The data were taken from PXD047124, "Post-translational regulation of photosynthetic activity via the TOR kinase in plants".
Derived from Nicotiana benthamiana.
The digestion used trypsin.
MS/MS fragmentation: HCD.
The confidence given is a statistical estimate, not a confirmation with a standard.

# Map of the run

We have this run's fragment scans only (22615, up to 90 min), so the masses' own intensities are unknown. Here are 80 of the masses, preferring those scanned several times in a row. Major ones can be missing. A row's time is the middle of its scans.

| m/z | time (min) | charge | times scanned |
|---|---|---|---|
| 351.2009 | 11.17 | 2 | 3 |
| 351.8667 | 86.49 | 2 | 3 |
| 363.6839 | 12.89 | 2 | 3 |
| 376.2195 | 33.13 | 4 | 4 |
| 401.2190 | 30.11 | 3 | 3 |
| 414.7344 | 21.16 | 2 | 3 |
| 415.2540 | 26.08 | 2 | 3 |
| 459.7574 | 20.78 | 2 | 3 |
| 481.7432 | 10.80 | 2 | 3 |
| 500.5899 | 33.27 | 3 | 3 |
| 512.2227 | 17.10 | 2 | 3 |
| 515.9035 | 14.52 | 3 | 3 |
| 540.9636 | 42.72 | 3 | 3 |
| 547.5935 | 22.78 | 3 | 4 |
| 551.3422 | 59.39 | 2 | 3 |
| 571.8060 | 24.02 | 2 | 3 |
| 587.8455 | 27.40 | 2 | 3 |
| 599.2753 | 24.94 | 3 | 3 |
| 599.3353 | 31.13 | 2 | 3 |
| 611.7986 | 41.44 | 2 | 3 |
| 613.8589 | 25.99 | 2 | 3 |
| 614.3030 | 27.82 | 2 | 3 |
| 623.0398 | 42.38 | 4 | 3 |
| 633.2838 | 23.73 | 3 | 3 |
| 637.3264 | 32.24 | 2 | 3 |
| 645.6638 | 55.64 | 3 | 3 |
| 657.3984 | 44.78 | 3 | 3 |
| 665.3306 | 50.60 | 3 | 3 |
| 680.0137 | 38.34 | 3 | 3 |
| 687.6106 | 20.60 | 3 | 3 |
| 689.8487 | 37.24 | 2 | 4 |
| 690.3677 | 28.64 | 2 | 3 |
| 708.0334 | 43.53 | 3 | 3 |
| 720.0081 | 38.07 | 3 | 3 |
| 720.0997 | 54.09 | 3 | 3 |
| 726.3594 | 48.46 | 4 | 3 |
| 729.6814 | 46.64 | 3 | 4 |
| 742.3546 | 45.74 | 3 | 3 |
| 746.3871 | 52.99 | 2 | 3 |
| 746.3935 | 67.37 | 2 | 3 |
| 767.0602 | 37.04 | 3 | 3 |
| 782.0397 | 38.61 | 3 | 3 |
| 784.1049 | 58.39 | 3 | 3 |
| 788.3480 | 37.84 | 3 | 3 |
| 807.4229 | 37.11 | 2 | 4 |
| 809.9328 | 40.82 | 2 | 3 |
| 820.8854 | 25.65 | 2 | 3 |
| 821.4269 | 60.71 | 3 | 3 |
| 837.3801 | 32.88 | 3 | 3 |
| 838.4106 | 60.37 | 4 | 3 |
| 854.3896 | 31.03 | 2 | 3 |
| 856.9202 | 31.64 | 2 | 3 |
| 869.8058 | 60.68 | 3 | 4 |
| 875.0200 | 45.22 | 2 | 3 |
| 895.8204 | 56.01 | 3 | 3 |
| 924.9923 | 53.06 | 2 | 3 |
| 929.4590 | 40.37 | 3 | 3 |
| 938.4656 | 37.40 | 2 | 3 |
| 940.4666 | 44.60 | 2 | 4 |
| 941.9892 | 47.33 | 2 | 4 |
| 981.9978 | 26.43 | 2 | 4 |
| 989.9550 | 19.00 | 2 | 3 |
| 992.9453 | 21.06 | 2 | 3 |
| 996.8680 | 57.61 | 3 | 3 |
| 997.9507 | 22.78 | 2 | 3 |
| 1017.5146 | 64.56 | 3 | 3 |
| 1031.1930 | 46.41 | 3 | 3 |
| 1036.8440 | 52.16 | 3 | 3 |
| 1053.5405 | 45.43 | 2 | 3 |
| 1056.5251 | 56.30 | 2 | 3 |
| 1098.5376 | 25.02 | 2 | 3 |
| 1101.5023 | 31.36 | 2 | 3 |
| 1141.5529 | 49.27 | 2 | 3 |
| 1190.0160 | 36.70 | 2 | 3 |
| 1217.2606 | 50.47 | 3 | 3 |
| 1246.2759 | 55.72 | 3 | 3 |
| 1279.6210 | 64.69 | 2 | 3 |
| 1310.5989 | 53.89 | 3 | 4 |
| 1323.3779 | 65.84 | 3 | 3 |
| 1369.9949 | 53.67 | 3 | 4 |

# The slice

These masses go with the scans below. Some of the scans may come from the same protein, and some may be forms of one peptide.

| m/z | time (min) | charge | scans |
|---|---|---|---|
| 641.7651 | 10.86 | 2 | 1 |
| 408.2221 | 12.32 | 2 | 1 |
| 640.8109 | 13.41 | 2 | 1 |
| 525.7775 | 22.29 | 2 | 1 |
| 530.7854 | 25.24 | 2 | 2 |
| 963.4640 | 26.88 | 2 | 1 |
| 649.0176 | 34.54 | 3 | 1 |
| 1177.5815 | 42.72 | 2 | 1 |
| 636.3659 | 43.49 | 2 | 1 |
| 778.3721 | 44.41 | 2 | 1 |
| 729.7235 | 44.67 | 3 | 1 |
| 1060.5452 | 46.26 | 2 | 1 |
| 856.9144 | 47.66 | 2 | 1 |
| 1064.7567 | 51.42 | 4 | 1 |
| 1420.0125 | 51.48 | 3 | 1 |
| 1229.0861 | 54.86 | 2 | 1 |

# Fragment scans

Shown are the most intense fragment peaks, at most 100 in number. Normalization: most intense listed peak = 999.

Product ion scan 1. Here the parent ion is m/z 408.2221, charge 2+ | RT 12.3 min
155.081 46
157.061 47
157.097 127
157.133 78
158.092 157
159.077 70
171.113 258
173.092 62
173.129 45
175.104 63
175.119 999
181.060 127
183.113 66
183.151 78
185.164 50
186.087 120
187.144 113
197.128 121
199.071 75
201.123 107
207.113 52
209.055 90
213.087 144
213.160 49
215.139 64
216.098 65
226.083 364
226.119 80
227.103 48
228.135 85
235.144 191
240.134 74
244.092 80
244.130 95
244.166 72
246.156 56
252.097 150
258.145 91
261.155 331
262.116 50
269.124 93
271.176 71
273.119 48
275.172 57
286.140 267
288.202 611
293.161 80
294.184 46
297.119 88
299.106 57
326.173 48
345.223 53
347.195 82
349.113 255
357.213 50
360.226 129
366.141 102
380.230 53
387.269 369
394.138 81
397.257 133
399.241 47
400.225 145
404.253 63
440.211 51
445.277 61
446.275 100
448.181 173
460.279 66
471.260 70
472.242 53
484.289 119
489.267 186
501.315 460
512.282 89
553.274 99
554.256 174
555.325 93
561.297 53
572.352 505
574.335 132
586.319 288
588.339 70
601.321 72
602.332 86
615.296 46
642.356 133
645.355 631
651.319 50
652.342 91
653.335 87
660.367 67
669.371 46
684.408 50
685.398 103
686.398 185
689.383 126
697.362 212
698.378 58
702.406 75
First choice: ENANVLR, 99%
From: Aldo-keto reductase (LOC104220783, A0A1U7VYH2, Nicotiana sylvestris)
Fragment annotation: 175.119 [y1] | 288.202 [y2] | 387.269 [y3] | 501.315 [y4] | 572.352 [y5] | 686.398 [y6] | 244.092 [b2] | 158.092 [y1-NH3] | 271.176 [y2-NH3] | 484.289 [y4-NH3] | 555.325 [y5-NH3] | 669.371 [y6-NH3] | 226.083 [b2-H2O] | 297.119 [b3-H2O] | 216.098 [a2]

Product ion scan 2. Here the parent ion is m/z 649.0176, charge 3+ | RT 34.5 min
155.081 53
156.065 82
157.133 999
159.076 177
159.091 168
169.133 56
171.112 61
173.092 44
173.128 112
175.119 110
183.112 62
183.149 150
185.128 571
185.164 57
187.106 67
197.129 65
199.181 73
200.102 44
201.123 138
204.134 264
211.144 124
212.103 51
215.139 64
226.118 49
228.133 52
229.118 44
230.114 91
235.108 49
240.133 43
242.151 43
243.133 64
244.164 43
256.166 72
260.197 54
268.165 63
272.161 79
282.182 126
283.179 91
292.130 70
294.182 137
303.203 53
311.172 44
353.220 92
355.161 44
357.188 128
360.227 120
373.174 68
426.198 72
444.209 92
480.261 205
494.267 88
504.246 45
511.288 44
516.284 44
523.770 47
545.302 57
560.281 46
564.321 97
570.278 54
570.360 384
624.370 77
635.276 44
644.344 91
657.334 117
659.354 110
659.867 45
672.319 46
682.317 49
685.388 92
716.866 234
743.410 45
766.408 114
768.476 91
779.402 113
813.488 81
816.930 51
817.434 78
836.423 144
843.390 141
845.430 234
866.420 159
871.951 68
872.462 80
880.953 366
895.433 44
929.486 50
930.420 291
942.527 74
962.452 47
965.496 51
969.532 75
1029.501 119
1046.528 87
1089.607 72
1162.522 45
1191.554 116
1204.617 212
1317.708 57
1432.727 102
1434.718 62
First choice: ALAGTVDIDFEKDPIGVGK, 90%
From: Aconitate hydratase (LOC107759563, A0A1S3WZQ8, Nicotiana tabacum)
Fragment annotation: 204.134 [y2] | 303.203 [y3] | 360.227 [y4] | 570.360 [y6] | 685.388 [y7] | 813.488 [y8] | 942.527 [y9] | 1089.607 [y10] | 545.302 [y10^2] | 1204.617 [y11] | 1317.708 [y12] | 659.354 [y12^2] | 1432.727 [y13] | 716.866 [y13^2] | 766.408 [y14^2] | 816.930 [y15^2] | 845.430 [y16^2] | 880.953 [y17^2] | 185.128 [b2] | 256.166 [b3] | 187.106 [y2-NH3] | 836.423 [y16-H2O^2] | 871.951 [y17-H2O^2] | 157.133 [a2] | 159.076 [internal-GT] | 171.112 [internal-IG] | 173.128 [internal-TV-CO] | 183.112 [internal-TV-H2O] | 183.149 [internal-PI-CO] | 201.123 [internal-TV] | 211.144 [internal-PI] | 212.103 [internal-AGT-H2O] | 229.118 [internal-DI] | 230.114 [internal-AGT] | 242.151 [internal-LAG] | 268.165 [internal-PIG] | 355.161 [internal-EKD-H2O] | 373.174 [internal-EKD] | 817.434 [y15^2+i]

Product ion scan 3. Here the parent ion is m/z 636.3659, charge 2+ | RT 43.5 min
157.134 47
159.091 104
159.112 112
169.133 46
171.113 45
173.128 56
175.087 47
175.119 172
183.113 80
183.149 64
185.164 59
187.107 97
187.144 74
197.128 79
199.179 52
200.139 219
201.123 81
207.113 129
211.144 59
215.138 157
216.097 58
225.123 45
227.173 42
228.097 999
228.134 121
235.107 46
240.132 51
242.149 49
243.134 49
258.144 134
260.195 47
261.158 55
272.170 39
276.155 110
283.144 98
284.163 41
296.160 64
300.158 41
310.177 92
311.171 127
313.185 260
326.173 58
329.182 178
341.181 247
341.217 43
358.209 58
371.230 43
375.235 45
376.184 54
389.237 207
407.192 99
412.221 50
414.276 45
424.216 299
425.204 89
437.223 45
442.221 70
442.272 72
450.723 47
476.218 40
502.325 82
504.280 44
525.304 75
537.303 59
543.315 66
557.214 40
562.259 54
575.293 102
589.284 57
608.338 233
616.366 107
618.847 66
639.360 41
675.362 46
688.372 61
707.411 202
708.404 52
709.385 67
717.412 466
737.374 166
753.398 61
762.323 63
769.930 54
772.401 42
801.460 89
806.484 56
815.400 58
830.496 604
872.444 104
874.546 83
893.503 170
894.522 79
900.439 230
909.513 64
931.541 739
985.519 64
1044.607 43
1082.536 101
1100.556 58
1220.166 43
First choice: (+42.01)-ANLTITNILEK, 99%
From: Cullin-associated NEDD8-dissociated protein 1 (LOC104214531, A0A1U7VL03, Nicotiana sylvestris)
Fragment annotation: 276.155 [y2] | 389.237 [y3] | 502.325 [y4] | 616.366 [y5] | 717.412 [y6] | 830.496 [y7] | 931.541 [y8] | 228.097 [b2] | 341.181 [b3] | 442.221 [b4] | 258.144 [y2-H2O] | 371.230 [y3-H2O] | 424.216 [b4-H2O] | 425.204 [b4-NH3] | 537.303 [b5-H2O] | 313.185 [a3] | 187.144 [internal-LT-CO] | 197.128 [internal-LT-H2O] | 199.179 [internal-IL-CO] | 200.139 [internal-NL-CO] | 215.138 [internal-LT] | 216.097 [internal-TN] | 225.123 [internal-LE-H2O] | 227.173 [internal-IL] | 228.134 [internal-NL] | 243.134 [internal-LE] | 311.171 [internal-NLT-H2O] | 329.182 [internal-NLT] | 341.217 [internal-NIL]

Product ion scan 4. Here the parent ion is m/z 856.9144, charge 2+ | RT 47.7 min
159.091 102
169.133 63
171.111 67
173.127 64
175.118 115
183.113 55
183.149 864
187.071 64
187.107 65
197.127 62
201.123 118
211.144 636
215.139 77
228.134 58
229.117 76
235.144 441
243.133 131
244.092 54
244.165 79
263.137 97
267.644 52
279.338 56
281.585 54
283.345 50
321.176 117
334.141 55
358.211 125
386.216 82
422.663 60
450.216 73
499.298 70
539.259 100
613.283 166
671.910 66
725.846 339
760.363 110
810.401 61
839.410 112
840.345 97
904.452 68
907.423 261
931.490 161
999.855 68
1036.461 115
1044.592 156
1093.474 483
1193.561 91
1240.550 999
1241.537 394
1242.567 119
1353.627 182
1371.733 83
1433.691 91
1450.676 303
First choice: YVPLFGEFFYESSK, 99%
From: Aldo-keto reductase (LOC104220783, A0A1U7VYH2, Nicotiana sylvestris)
Fragment annotation: 321.176 [y3] | 450.216 [y4] | 613.283 [y5] | 760.363 [y6] | 907.423 [y7] | 1036.461 [y8] | 1093.474 [y9] | 1240.550 [y10] | 1353.627 [y11] | 1450.676 [y12] | 725.846 [y12^2] | 263.137 [b2] | 235.144 [a2] | 169.133 [internal-VP-CO] | 183.149 [internal-PL-CO] | 187.071 [internal-GE] | 197.127 [internal-VP] | 211.144 [internal-PL] | 334.141 [internal-FGE] | 358.211 [internal-PLF]

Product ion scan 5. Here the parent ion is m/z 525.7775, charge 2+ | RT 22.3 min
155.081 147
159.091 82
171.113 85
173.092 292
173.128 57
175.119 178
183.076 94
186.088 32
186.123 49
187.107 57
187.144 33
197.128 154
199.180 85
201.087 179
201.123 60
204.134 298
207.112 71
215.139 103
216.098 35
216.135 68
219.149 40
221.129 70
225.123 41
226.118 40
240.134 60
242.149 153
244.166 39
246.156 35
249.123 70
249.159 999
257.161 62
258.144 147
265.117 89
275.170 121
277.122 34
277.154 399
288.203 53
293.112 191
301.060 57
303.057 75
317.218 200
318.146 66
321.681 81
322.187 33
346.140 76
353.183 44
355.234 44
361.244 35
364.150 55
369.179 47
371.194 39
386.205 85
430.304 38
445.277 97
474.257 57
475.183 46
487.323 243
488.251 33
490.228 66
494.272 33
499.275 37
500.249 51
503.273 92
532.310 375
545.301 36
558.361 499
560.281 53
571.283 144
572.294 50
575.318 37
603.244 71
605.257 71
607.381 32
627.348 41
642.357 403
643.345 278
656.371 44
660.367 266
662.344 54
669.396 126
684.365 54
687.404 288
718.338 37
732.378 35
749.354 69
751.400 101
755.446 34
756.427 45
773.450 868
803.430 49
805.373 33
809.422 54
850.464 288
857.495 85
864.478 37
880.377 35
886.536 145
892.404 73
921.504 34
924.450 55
First choice: EAYEAGLLGK, 99%
From: NADH dehydrogenase [ubiquinone] flavoprotein 1, mitochondrial (LOC104233502, A0A1U7XE22, Nicotiana sylvestris)
Fragment annotation: 204.134 [y2] | 317.218 [y3] | 430.304 [y4] | 487.323 [y5] | 244.166 [y5^2] | 558.361 [y6] | 687.404 [y7] | 850.464 [y8] | 921.504 [y9] | 201.087 [b2] | 364.150 [b3] | 186.123 [y2-H2O] | 187.107 [y2-NH3] | 669.396 [y7-H2O] | 183.076 [b2-H2O] | 346.140 [b3-H2O] | 475.183 [b4-H2O] | 603.244 [b6-H2O] | 173.092 [a2] | 242.149 [internal-AGL] | 355.234 [internal-AGLL] | 371.194 [internal-EAGL]
Probable co-eluting peptide: YLLQSGLQK (2+), giving 275.170 [y2] | 277.154 [b2] | 445.277 [y4] | 532.310 [y5] | 660.367 [y6] | 773.450 [y7] | 886.536 [y8]

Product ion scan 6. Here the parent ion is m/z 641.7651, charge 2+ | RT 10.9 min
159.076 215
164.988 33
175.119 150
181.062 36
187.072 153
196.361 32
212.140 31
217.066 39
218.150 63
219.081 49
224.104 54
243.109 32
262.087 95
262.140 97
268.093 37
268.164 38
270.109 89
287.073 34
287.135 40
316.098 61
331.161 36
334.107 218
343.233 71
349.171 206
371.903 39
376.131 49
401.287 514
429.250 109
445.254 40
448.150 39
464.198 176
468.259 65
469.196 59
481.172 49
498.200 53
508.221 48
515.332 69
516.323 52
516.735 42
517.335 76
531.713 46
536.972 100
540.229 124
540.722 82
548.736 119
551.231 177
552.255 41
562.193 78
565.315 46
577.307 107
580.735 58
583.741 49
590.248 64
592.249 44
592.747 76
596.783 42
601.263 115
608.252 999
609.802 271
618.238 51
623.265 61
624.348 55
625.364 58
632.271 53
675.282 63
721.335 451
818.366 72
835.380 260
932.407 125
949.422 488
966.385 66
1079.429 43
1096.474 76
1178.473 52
First choice: DAM(+15.99)NNLGSDSDK, 99%
From: Aconitate hydratase (LOC107759563, A0A1S3WZQ8, Nicotiana tabacum)
Fragment annotation: 262.140 [y2] | 349.171 [y3] | 464.198 [y4] | 551.231 [y5] | 608.252 [y6] | 721.335 [y7] | 835.380 [y8] | 949.422 [y9] | 548.736 [y10^2] | 187.072 [b2] | 334.107 [b3] | 448.150 [b4] | 562.193 [b5] | 675.282 [b6] | 331.161 [y3-H2O] | 590.248 [y6-H2O] | 1079.429 [y10-NH3] | 516.735 [y10-CH4SO^2] | 270.109 [b3-CH4SO] | 316.098 [b3-H2O] | 159.076 [a2] | 219.081 [internal-AM(+15.99)] | 262.087 [internal-M(+15.99)N] | 376.131 [internal-M(+15.99)NN]

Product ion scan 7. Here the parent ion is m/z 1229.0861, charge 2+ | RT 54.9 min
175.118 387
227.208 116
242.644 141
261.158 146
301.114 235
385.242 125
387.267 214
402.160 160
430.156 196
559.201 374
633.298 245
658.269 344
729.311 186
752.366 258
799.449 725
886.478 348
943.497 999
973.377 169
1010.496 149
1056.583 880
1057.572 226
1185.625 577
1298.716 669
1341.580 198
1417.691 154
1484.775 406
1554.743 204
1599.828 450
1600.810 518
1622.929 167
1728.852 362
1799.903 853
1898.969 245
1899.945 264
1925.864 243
First choice: DGQEEVAEDWLELGSPWEIVR, 99%
From: Alpha-1,4 glucan phosphorylase (LOC107814807, A0A1S4C3K0, Nicotiana tabacum)
Fragment annotation: 175.118 [y1] | 387.267 [y3] | 799.449 [y6] | 886.478 [y7] | 943.497 [y8] | 1056.583 [y9] | 1185.625 [y10] | 1298.716 [y11] | 1484.775 [y12] | 1599.828 [y13] | 1728.852 [y14] | 1799.903 [y15] | 1898.969 [y16] | 301.114 [b3] | 430.156 [b4] | 559.201 [b5] | 658.269 [b6] | 729.311 [b7] | 973.377 [b9] | 402.160 [a4]

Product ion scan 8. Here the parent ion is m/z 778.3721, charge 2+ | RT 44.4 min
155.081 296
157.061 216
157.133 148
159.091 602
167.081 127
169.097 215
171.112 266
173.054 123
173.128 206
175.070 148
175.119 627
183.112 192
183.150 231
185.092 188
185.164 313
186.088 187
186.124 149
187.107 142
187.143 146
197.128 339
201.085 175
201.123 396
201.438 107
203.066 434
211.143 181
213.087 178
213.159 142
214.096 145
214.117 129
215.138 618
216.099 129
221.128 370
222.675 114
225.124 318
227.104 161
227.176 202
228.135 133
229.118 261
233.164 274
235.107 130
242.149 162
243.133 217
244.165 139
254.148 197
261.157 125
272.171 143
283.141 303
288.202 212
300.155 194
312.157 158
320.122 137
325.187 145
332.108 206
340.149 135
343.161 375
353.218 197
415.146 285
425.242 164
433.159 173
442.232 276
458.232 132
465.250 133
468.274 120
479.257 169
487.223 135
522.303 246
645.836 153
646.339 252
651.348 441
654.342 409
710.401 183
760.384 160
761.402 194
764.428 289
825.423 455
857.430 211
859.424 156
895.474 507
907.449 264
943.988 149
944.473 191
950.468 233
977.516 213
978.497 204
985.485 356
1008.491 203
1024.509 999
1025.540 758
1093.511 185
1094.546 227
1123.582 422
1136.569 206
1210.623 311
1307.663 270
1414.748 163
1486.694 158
First choice: SDETVEMIEAYLR, 99%
From: a variant or close relative of Aconitate hydratase (LOC107759563, A0A1S3WZQ8, Nicotiana tabacum)
Fragment annotation: 175.119 [y1] | 288.202 [y2] | 522.303 [y4] | 651.348 [y5] | 764.428 [y6] | 895.474 [y7] | 1024.509 [y8] | 1123.582 [y9] | 203.066 [b2] | 332.108 [b3] | 433.159 [b4] | 415.146 [b4-H2O] | 175.070 [a2]

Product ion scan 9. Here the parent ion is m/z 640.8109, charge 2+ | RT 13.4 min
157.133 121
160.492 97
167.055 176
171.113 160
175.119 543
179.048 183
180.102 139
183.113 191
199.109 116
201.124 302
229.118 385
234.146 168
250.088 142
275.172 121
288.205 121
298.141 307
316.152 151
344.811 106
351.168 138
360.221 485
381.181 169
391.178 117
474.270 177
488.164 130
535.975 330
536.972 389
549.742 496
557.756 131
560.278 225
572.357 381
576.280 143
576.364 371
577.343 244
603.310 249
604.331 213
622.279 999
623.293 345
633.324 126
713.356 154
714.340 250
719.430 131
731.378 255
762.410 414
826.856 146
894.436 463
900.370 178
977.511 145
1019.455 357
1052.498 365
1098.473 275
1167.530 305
First choice: LDSAYQEAQQK, 99%
From: YTH domain-containing family protein (LOC104216148, A0A1U7VRD4, Nicotiana sylvestris)
Fragment annotation: 275.172 [y2] | 474.270 [y4] | 603.310 [y5] | 731.378 [y6] | 894.436 [y7] | 1052.498 [y9] | 1167.530 [y10] | 229.118 [b2] | 316.152 [b3] | 713.356 [y6-H2O] | 714.340 [y6-NH3] | 298.141 [b3-H2O] | 201.124 [a2]

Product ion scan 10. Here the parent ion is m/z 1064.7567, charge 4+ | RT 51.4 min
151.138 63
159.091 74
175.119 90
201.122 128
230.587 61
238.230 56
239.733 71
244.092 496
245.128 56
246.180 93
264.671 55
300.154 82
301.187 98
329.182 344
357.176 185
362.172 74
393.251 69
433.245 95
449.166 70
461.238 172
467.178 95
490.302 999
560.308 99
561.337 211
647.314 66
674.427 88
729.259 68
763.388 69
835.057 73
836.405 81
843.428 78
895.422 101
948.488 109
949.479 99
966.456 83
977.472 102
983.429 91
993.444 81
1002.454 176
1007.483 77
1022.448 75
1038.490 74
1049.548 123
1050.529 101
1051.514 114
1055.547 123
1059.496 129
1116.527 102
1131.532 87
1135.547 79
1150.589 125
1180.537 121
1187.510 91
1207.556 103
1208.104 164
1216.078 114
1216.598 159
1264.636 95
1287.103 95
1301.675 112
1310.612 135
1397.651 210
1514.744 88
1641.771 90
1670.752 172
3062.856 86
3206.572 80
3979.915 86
First choice: GADIPTYVVGVNEQDYSHEVADIISNASC(+57.02)TTNC(+57.02)LAPFVK via the M+1 peak, 70%; GADIPTYVVGVNEQDYSHEVADIISN(+0.98)ASC(+57.02)TTNC(+57.02)LAPFVK, 15%
From: Glyceraldehyde-3-phosphate dehydrogenase B, chloroplastic (GAPB, P09044, Nicotiana tabacum)
Fragment annotation (first sequence): 246.180 [y2] | 393.251 [y3] | 490.302 [y4] | 561.337 [y5] | 674.427 [y6] | 948.488 [y8] | 1049.548 [y9] | 1150.589 [y10] | 1310.612 [y11] | 1397.651 [y12] | 1641.771 [y29^2] | 244.092 [b3] | 357.176 [b4] | 1180.537 [b22^2] | 329.182 [a4] | 300.154 [internal-ADI] | 362.172 [internal-PTY] | 461.238 [internal-PTYV] | 560.308 [internal-PTYVV]

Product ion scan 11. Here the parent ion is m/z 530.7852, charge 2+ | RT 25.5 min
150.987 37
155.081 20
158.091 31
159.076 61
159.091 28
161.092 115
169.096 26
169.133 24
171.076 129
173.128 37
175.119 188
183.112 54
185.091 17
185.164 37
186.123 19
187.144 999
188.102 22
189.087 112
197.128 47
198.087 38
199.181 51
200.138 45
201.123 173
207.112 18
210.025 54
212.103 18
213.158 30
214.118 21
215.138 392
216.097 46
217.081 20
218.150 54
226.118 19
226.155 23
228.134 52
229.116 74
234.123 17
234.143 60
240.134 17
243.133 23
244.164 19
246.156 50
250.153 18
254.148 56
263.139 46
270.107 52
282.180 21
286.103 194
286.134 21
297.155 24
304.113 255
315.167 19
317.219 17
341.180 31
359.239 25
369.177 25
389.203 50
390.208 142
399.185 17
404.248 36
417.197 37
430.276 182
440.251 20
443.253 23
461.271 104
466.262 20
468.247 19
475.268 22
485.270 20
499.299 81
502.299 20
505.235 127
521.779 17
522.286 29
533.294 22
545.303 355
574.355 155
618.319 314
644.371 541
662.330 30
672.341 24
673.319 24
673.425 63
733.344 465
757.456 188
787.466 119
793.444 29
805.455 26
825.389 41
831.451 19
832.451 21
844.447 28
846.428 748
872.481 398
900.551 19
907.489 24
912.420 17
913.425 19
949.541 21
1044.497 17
First choice: STDIVDAIAR, 99%
From: NADH dehydrogenase [ubiquinone] flavoprotein 1, mitochondrial (LOC104233502, A0A1U7XE22, Nicotiana sylvestris)
Fragment annotation: 175.119 [y1] | 246.156 [y2] | 359.239 [y3] | 430.276 [y4] | 545.303 [y5] | 644.371 [y6] | 757.456 [y7] | 872.481 [y8] | 189.087 [b2] | 304.113 [b3] | 417.197 [b4] | 158.091 [y1-NH3] | 171.076 [b2-H2O] | 286.103 [b3-H2O] | 399.185 [b4-H2O] | 161.092 [a2] | 389.203 [a4] | 521.779 [p-H2O^2]
Probable co-eluting peptide: TLLDIDNTR (2+), giving 215.138 [b2] | 390.208 [y3] | 505.235 [y4] | 618.319 [y5] | 733.344 [y6] | 846.428 [y7]

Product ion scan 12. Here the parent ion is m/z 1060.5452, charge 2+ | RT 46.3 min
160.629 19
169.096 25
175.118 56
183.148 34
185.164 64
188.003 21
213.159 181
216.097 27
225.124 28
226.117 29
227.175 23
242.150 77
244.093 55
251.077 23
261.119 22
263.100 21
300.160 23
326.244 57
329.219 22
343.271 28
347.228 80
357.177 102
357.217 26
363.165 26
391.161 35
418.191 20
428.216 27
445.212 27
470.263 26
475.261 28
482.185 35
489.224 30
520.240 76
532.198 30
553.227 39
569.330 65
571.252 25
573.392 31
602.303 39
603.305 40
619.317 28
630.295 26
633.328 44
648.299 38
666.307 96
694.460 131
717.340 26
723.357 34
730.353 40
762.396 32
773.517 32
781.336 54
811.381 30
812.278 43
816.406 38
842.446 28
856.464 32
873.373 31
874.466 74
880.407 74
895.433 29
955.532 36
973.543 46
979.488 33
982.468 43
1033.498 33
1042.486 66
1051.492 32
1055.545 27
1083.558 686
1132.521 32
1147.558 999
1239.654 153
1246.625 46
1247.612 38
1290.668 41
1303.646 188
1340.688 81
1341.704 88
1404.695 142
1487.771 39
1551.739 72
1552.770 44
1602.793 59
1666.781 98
First choice: VLLQDFTGVPAVVDLAC(+57.02)M(+15.99)R, 99%
From: Aconitate hydratase (LOC107759563, A0A1S3WZQ8, Nicotiana tabacum)
Fragment annotation: 175.118 [y1] | 482.185 [y3] | 553.227 [y4] | 666.307 [y5] | 781.336 [y6] | 880.407 [y7] | 1147.558 [y10] | 1246.625 [y11] | 1303.646 [y12] | 1404.695 [y13] | 1666.781 [y15] | 213.159 [b2] | 326.244 [b3] | 569.330 [b5] | 874.466 [b8] | 973.543 [b9] | 489.224 [y4-CH4SO] | 816.406 [y7-CH4SO] | 1083.558 [y10-CH4SO] | 1239.654 [y12-CH4SO] | 1487.771 [y14-CH4SO] | 1602.793 [y15-CH4SO] | 856.464 [b8-H2O] | 955.532 [b9-H2O] | 185.164 [a2] | 169.096 [internal-PA] | 216.097 [internal-QD-CO] | 227.175 [internal-LL] | 242.150 [internal-LQ] | 244.093 [internal-QD] | 263.100 [internal-DF] | 357.177 [internal-LQD] | 391.161 [internal-QDF] | 470.263 [internal-LLQD]

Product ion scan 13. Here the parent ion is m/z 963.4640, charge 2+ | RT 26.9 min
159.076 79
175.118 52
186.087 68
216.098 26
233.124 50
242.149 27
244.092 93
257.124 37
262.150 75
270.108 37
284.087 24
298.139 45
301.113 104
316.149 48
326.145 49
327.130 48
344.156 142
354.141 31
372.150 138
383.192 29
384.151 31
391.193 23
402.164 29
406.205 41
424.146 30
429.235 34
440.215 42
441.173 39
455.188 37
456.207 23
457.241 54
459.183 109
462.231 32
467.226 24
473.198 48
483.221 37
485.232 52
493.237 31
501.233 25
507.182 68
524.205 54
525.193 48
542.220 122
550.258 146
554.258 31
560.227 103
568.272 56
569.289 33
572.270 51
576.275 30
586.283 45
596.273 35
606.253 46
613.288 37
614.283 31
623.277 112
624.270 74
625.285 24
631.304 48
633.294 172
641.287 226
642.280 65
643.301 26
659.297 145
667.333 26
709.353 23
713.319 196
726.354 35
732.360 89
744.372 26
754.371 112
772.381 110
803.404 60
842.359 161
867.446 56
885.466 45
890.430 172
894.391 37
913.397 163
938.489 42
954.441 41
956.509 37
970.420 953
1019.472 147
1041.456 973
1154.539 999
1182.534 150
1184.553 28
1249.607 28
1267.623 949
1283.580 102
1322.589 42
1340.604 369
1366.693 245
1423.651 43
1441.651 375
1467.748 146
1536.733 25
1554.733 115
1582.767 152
First choice: SAGQDTVILAGAEYGSGSSR, 99%
From: Aconitate hydratase (LOC107759563, A0A1S3WZQ8, Nicotiana tabacum)
Fragment annotation: 175.118 [y1] | 262.150 [y2] | 406.205 [y4] | 493.237 [y5] | 550.258 [y6] | 713.319 [y7] | 842.359 [y8] | 913.397 [y9] | 970.420 [y10] | 1041.456 [y11] | 1154.539 [y12] | 1267.623 [y13] | 1366.693 [y14] | 1467.748 [y15] | 1582.767 [y16] | 159.076 [b2] | 216.098 [b3] | 344.156 [b4] | 459.183 [b5] | 560.227 [b6] | 659.297 [b7] | 772.381 [b8] | 885.466 [b9] | 956.509 [b10] | 1249.607 [y13-H2O] | 326.145 [b4-H2O] | 327.130 [b4-NH3] | 441.173 [b5-H2O] | 542.220 [b6-H2O] | 641.287 [b7-H2O] | 754.371 [b8-H2O] | 867.446 [b9-H2O] | 938.489 [b10-H2O] | 631.304 [a7] | 186.087 [internal-GQ] | 242.149 [internal-LAG] | 244.092 [internal-QD] | 257.124 [internal-AGQ] | 298.139 [internal-DTV-H2O] | 301.113 [internal-GQD] | 316.149 [internal-DTV] | 372.150 [internal-AGQD] | 402.164 [internal-GQDT] | 429.235 [internal-DTVI]

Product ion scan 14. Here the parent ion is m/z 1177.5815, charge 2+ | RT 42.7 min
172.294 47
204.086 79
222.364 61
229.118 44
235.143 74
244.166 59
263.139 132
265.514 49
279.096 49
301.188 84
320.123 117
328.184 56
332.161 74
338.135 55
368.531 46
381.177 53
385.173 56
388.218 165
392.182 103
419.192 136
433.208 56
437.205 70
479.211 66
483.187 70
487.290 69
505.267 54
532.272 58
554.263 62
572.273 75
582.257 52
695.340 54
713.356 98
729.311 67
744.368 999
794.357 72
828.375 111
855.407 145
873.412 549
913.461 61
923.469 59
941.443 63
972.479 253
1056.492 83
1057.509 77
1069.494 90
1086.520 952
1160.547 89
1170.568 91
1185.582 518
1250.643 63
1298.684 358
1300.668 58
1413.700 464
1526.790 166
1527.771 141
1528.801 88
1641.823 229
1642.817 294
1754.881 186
First choice: VYSSYLDLDLVNVEPC(+57.02)VSGPK, 99%
From: Aconitate hydratase (LOC107759563, A0A1S3WZQ8, Nicotiana tabacum)
Fragment annotation: 244.166 [y2] | 301.188 [y3] | 388.218 [y4] | 487.290 [y5] | 744.368 [y7] | 873.412 [y8] | 972.479 [y9] | 1086.520 [y10] | 1185.582 [y11] | 1298.684 [y12] | 1413.700 [y13] | 1526.790 [y14] | 1641.823 [y15] | 1754.881 [y16] | 263.139 [b2] | 437.205 [b4] | 713.356 [b6] | 828.375 [b7] | 1056.492 [b9] | 855.407 [y8-H2O] | 1069.494 [y10-NH3] | 332.161 [b3-H2O] | 419.192 [b4-H2O] | 582.257 [b5-H2O] | 695.340 [b6-H2O] | 1250.643 [b11-H2O] | 235.143 [a2] | 229.118 [internal-LD] | 320.123 [internal-YSS-H2O] | 328.184 [internal-DLV] | 338.135 [internal-YSS] | 392.182 [internal-YLD] | 479.211 [internal-SYLD] | 505.267 [internal-YLDL] | 1642.817 [y15+i]

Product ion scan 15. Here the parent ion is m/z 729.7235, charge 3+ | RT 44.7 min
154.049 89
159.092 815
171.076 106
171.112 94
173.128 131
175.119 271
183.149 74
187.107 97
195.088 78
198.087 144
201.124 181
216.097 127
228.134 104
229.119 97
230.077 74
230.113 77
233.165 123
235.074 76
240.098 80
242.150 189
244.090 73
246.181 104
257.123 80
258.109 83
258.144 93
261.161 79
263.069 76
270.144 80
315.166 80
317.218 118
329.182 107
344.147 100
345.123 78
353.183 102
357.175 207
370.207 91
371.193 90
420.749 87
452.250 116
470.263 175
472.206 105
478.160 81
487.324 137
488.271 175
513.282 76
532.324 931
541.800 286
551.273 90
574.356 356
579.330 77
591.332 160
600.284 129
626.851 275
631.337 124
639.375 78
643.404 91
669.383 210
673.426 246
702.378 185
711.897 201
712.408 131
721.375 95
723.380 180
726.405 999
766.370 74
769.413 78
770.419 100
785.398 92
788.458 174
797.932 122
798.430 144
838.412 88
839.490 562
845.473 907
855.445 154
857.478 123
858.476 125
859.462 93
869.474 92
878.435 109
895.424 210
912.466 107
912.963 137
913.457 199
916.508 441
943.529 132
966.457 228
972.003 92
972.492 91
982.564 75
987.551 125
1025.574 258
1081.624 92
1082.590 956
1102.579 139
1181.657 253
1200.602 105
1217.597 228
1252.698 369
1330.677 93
First choice: LSSTVLQQLDDAAGDVSGLAVK, 99%
From: Cullin-associated NEDD8-dissociated protein 1 (LOC104214531, A0A1U7VL03, Nicotiana sylvestris)
Fragment annotation: 246.181 [y2] | 317.218 [y3] | 487.324 [y5] | 574.356 [y6] | 673.426 [y7] | 788.458 [y8] | 845.473 [y9] | 916.508 [y10] | 987.551 [y11] | 1102.579 [y12] | 1217.597 [y13] | 1330.677 [y14] | 201.124 [b2] | 488.271 [b5] | 857.478 [b8] | 1200.602 [b11] | 785.398 [y16-NH3^2] | 270.144 [b3-H2O] | 371.193 [b4-H2O] | 470.263 [b5-H2O] | 173.128 [a2] | 242.150 [internal-GLA] | 258.109 [internal-DAA] | 258.144 [internal-SGL] | 329.182 [internal-SGLA] | 344.147 [internal-LDD] | 357.175 [internal-QLD] | 370.207 [internal-LQQ] | 472.206 [internal-QLDD] | 858.476 [b8+i]

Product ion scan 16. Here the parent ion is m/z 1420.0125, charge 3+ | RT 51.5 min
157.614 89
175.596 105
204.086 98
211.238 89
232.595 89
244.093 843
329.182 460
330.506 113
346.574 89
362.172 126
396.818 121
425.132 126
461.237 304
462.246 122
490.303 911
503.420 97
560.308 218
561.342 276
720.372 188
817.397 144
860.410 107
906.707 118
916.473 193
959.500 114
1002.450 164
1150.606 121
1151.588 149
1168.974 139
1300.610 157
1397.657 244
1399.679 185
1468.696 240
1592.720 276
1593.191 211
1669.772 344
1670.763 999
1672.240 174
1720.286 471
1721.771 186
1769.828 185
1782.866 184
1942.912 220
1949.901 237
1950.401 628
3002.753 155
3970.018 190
First choice: GADIPTYVVGVN(+0.98)EQDYSHEVADIISNASC(+57.02)TTNC(+57.02)LAPFVK via the M+2 peak, 70%; GADIPTYVVGVNEQ(+0.98)DYSHEVADIISNASC(+57.02)TTNC(+57.02)LAPFVK via the M+2 peak, 20%
From: Glyceraldehyde-3-phosphate dehydrogenase B, chloroplastic (GAPB, P09044, Nicotiana tabacum)
Fragment annotation (first sequence): 490.303 [y4] | 561.342 [y5] | 1150.606 [y10] | 1397.657 [y12] | 1468.696 [y13] | 1669.772 [y15] | 1782.866 [y16] | 1592.720 [y28^2] | 1670.763 [y30^2] | 1720.286 [y31^2] | 1769.828 [y32^2] | 1950.401 [y35^2] | 244.093 [b3] | 916.473 [b9] | 362.172 [internal-PTY] | 461.237 [internal-PTYV] | 560.308 [internal-PTYVV]

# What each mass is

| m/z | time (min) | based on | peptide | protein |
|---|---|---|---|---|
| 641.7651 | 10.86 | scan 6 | DAM(+15.99)NNLGSDSDK | Aconitate hydratase (A0A1S3WZQ8) |
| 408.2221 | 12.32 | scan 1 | ENANVLR | Aldo-keto reductase (A0A1U7VYH2) |
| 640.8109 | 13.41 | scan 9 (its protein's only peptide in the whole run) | LDSAYQEAQQK | YTH domain-containing family protein (A0A1U7VRD4) (rests on one peptide) |
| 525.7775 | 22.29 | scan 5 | EAYEAGLLGK | NADH dehydrogenase [ubiquinone] flavoprotein 1, mitochondrial (A0A1U7XE22) |
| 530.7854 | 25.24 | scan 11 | STDIVDAIAR | NADH dehydrogenase [ubiquinone] flavoprotein 1, mitochondrial (A0A1U7XE22) |
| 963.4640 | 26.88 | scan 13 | SAGQDTVILAGAEYGSGSSR | Aconitate hydratase (A0A1S3WZQ8) |
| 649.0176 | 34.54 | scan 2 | ALAGTVDIDFEKDPIGVGK | Aconitate hydratase (A0A1S3WZQ8) |
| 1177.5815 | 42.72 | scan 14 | VYSSYLDLDLVNVEPC(+57.02)VSGPK | Aconitate hydratase (A0A1S3WZQ8) |
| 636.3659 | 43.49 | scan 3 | (+42.01)-ANLTITNILEK | Cullin-associated NEDD8-dissociated protein 1 (A0A1U7VL03) |
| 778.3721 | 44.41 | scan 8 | SDETVEMIEAYLR | a variant or close relative of Aconitate hydratase (A0A1S3WZQ8) |
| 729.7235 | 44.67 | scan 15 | LSSTVLQQLDDAAGDVSGLAVK | Cullin-associated NEDD8-dissociated protein 1 (A0A1U7VL03) |
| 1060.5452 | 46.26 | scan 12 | VLLQDFTGVPAVVDLAC(+57.02)M(+15.99)R | Aconitate hydratase (A0A1S3WZQ8) |
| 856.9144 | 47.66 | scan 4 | YVPLFGEFFYESSK | Aldo-keto reductase (A0A1U7VYH2) |
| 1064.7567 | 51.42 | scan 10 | GADIPTYVVGVNEQDYSHEVADIISNASC(+57.02)TTNC(+57.02)LAPFVK via the M+1 peak (uncertain) | GAPB |
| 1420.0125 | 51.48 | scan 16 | GADIPTYVVGVN(+0.98)EQDYSHEVADIISNASC(+57.02)TTNC(+57.02)LAPFVK via the M+2 peak (uncertain) | GAPB |
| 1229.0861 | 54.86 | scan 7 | DGQEEVAEDWLELGSPWEIVR | Alpha-1,4 glucan phosphorylase (A0A1S4C3K0) |

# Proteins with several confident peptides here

- Scans 1 and 4: 2 peptides of Aldo-keto reductase (LOC104220783, A0A1U7VYH2, Nicotiana sylvestris). These scans cover residues 157-163 and 196-209 of its 415 residues.
- Scans 2, 6, 8, 12, 13 and 14: 6 peptides of Aconitate hydratase (LOC107759563, A0A1S3WZQ8, Nicotiana tabacum) or of its close relatives.
- Scans 3 and 15: 2 peptides of Cullin-associated NEDD8-dissociated protein 1 (LOC104214531, A0A1U7VL03, Nicotiana sylvestris). These scans cover residues 2-12 and 47-68 of its 1218 residues.
- Scans 5 and 11: 2 peptides of NADH dehydrogenase [ubiquinone] flavoprotein 1, mitochondrial (LOC104233502, A0A1U7XE22, Nicotiana sylvestris). These scans cover residues 198-207 and 383-392 of its 487 residues.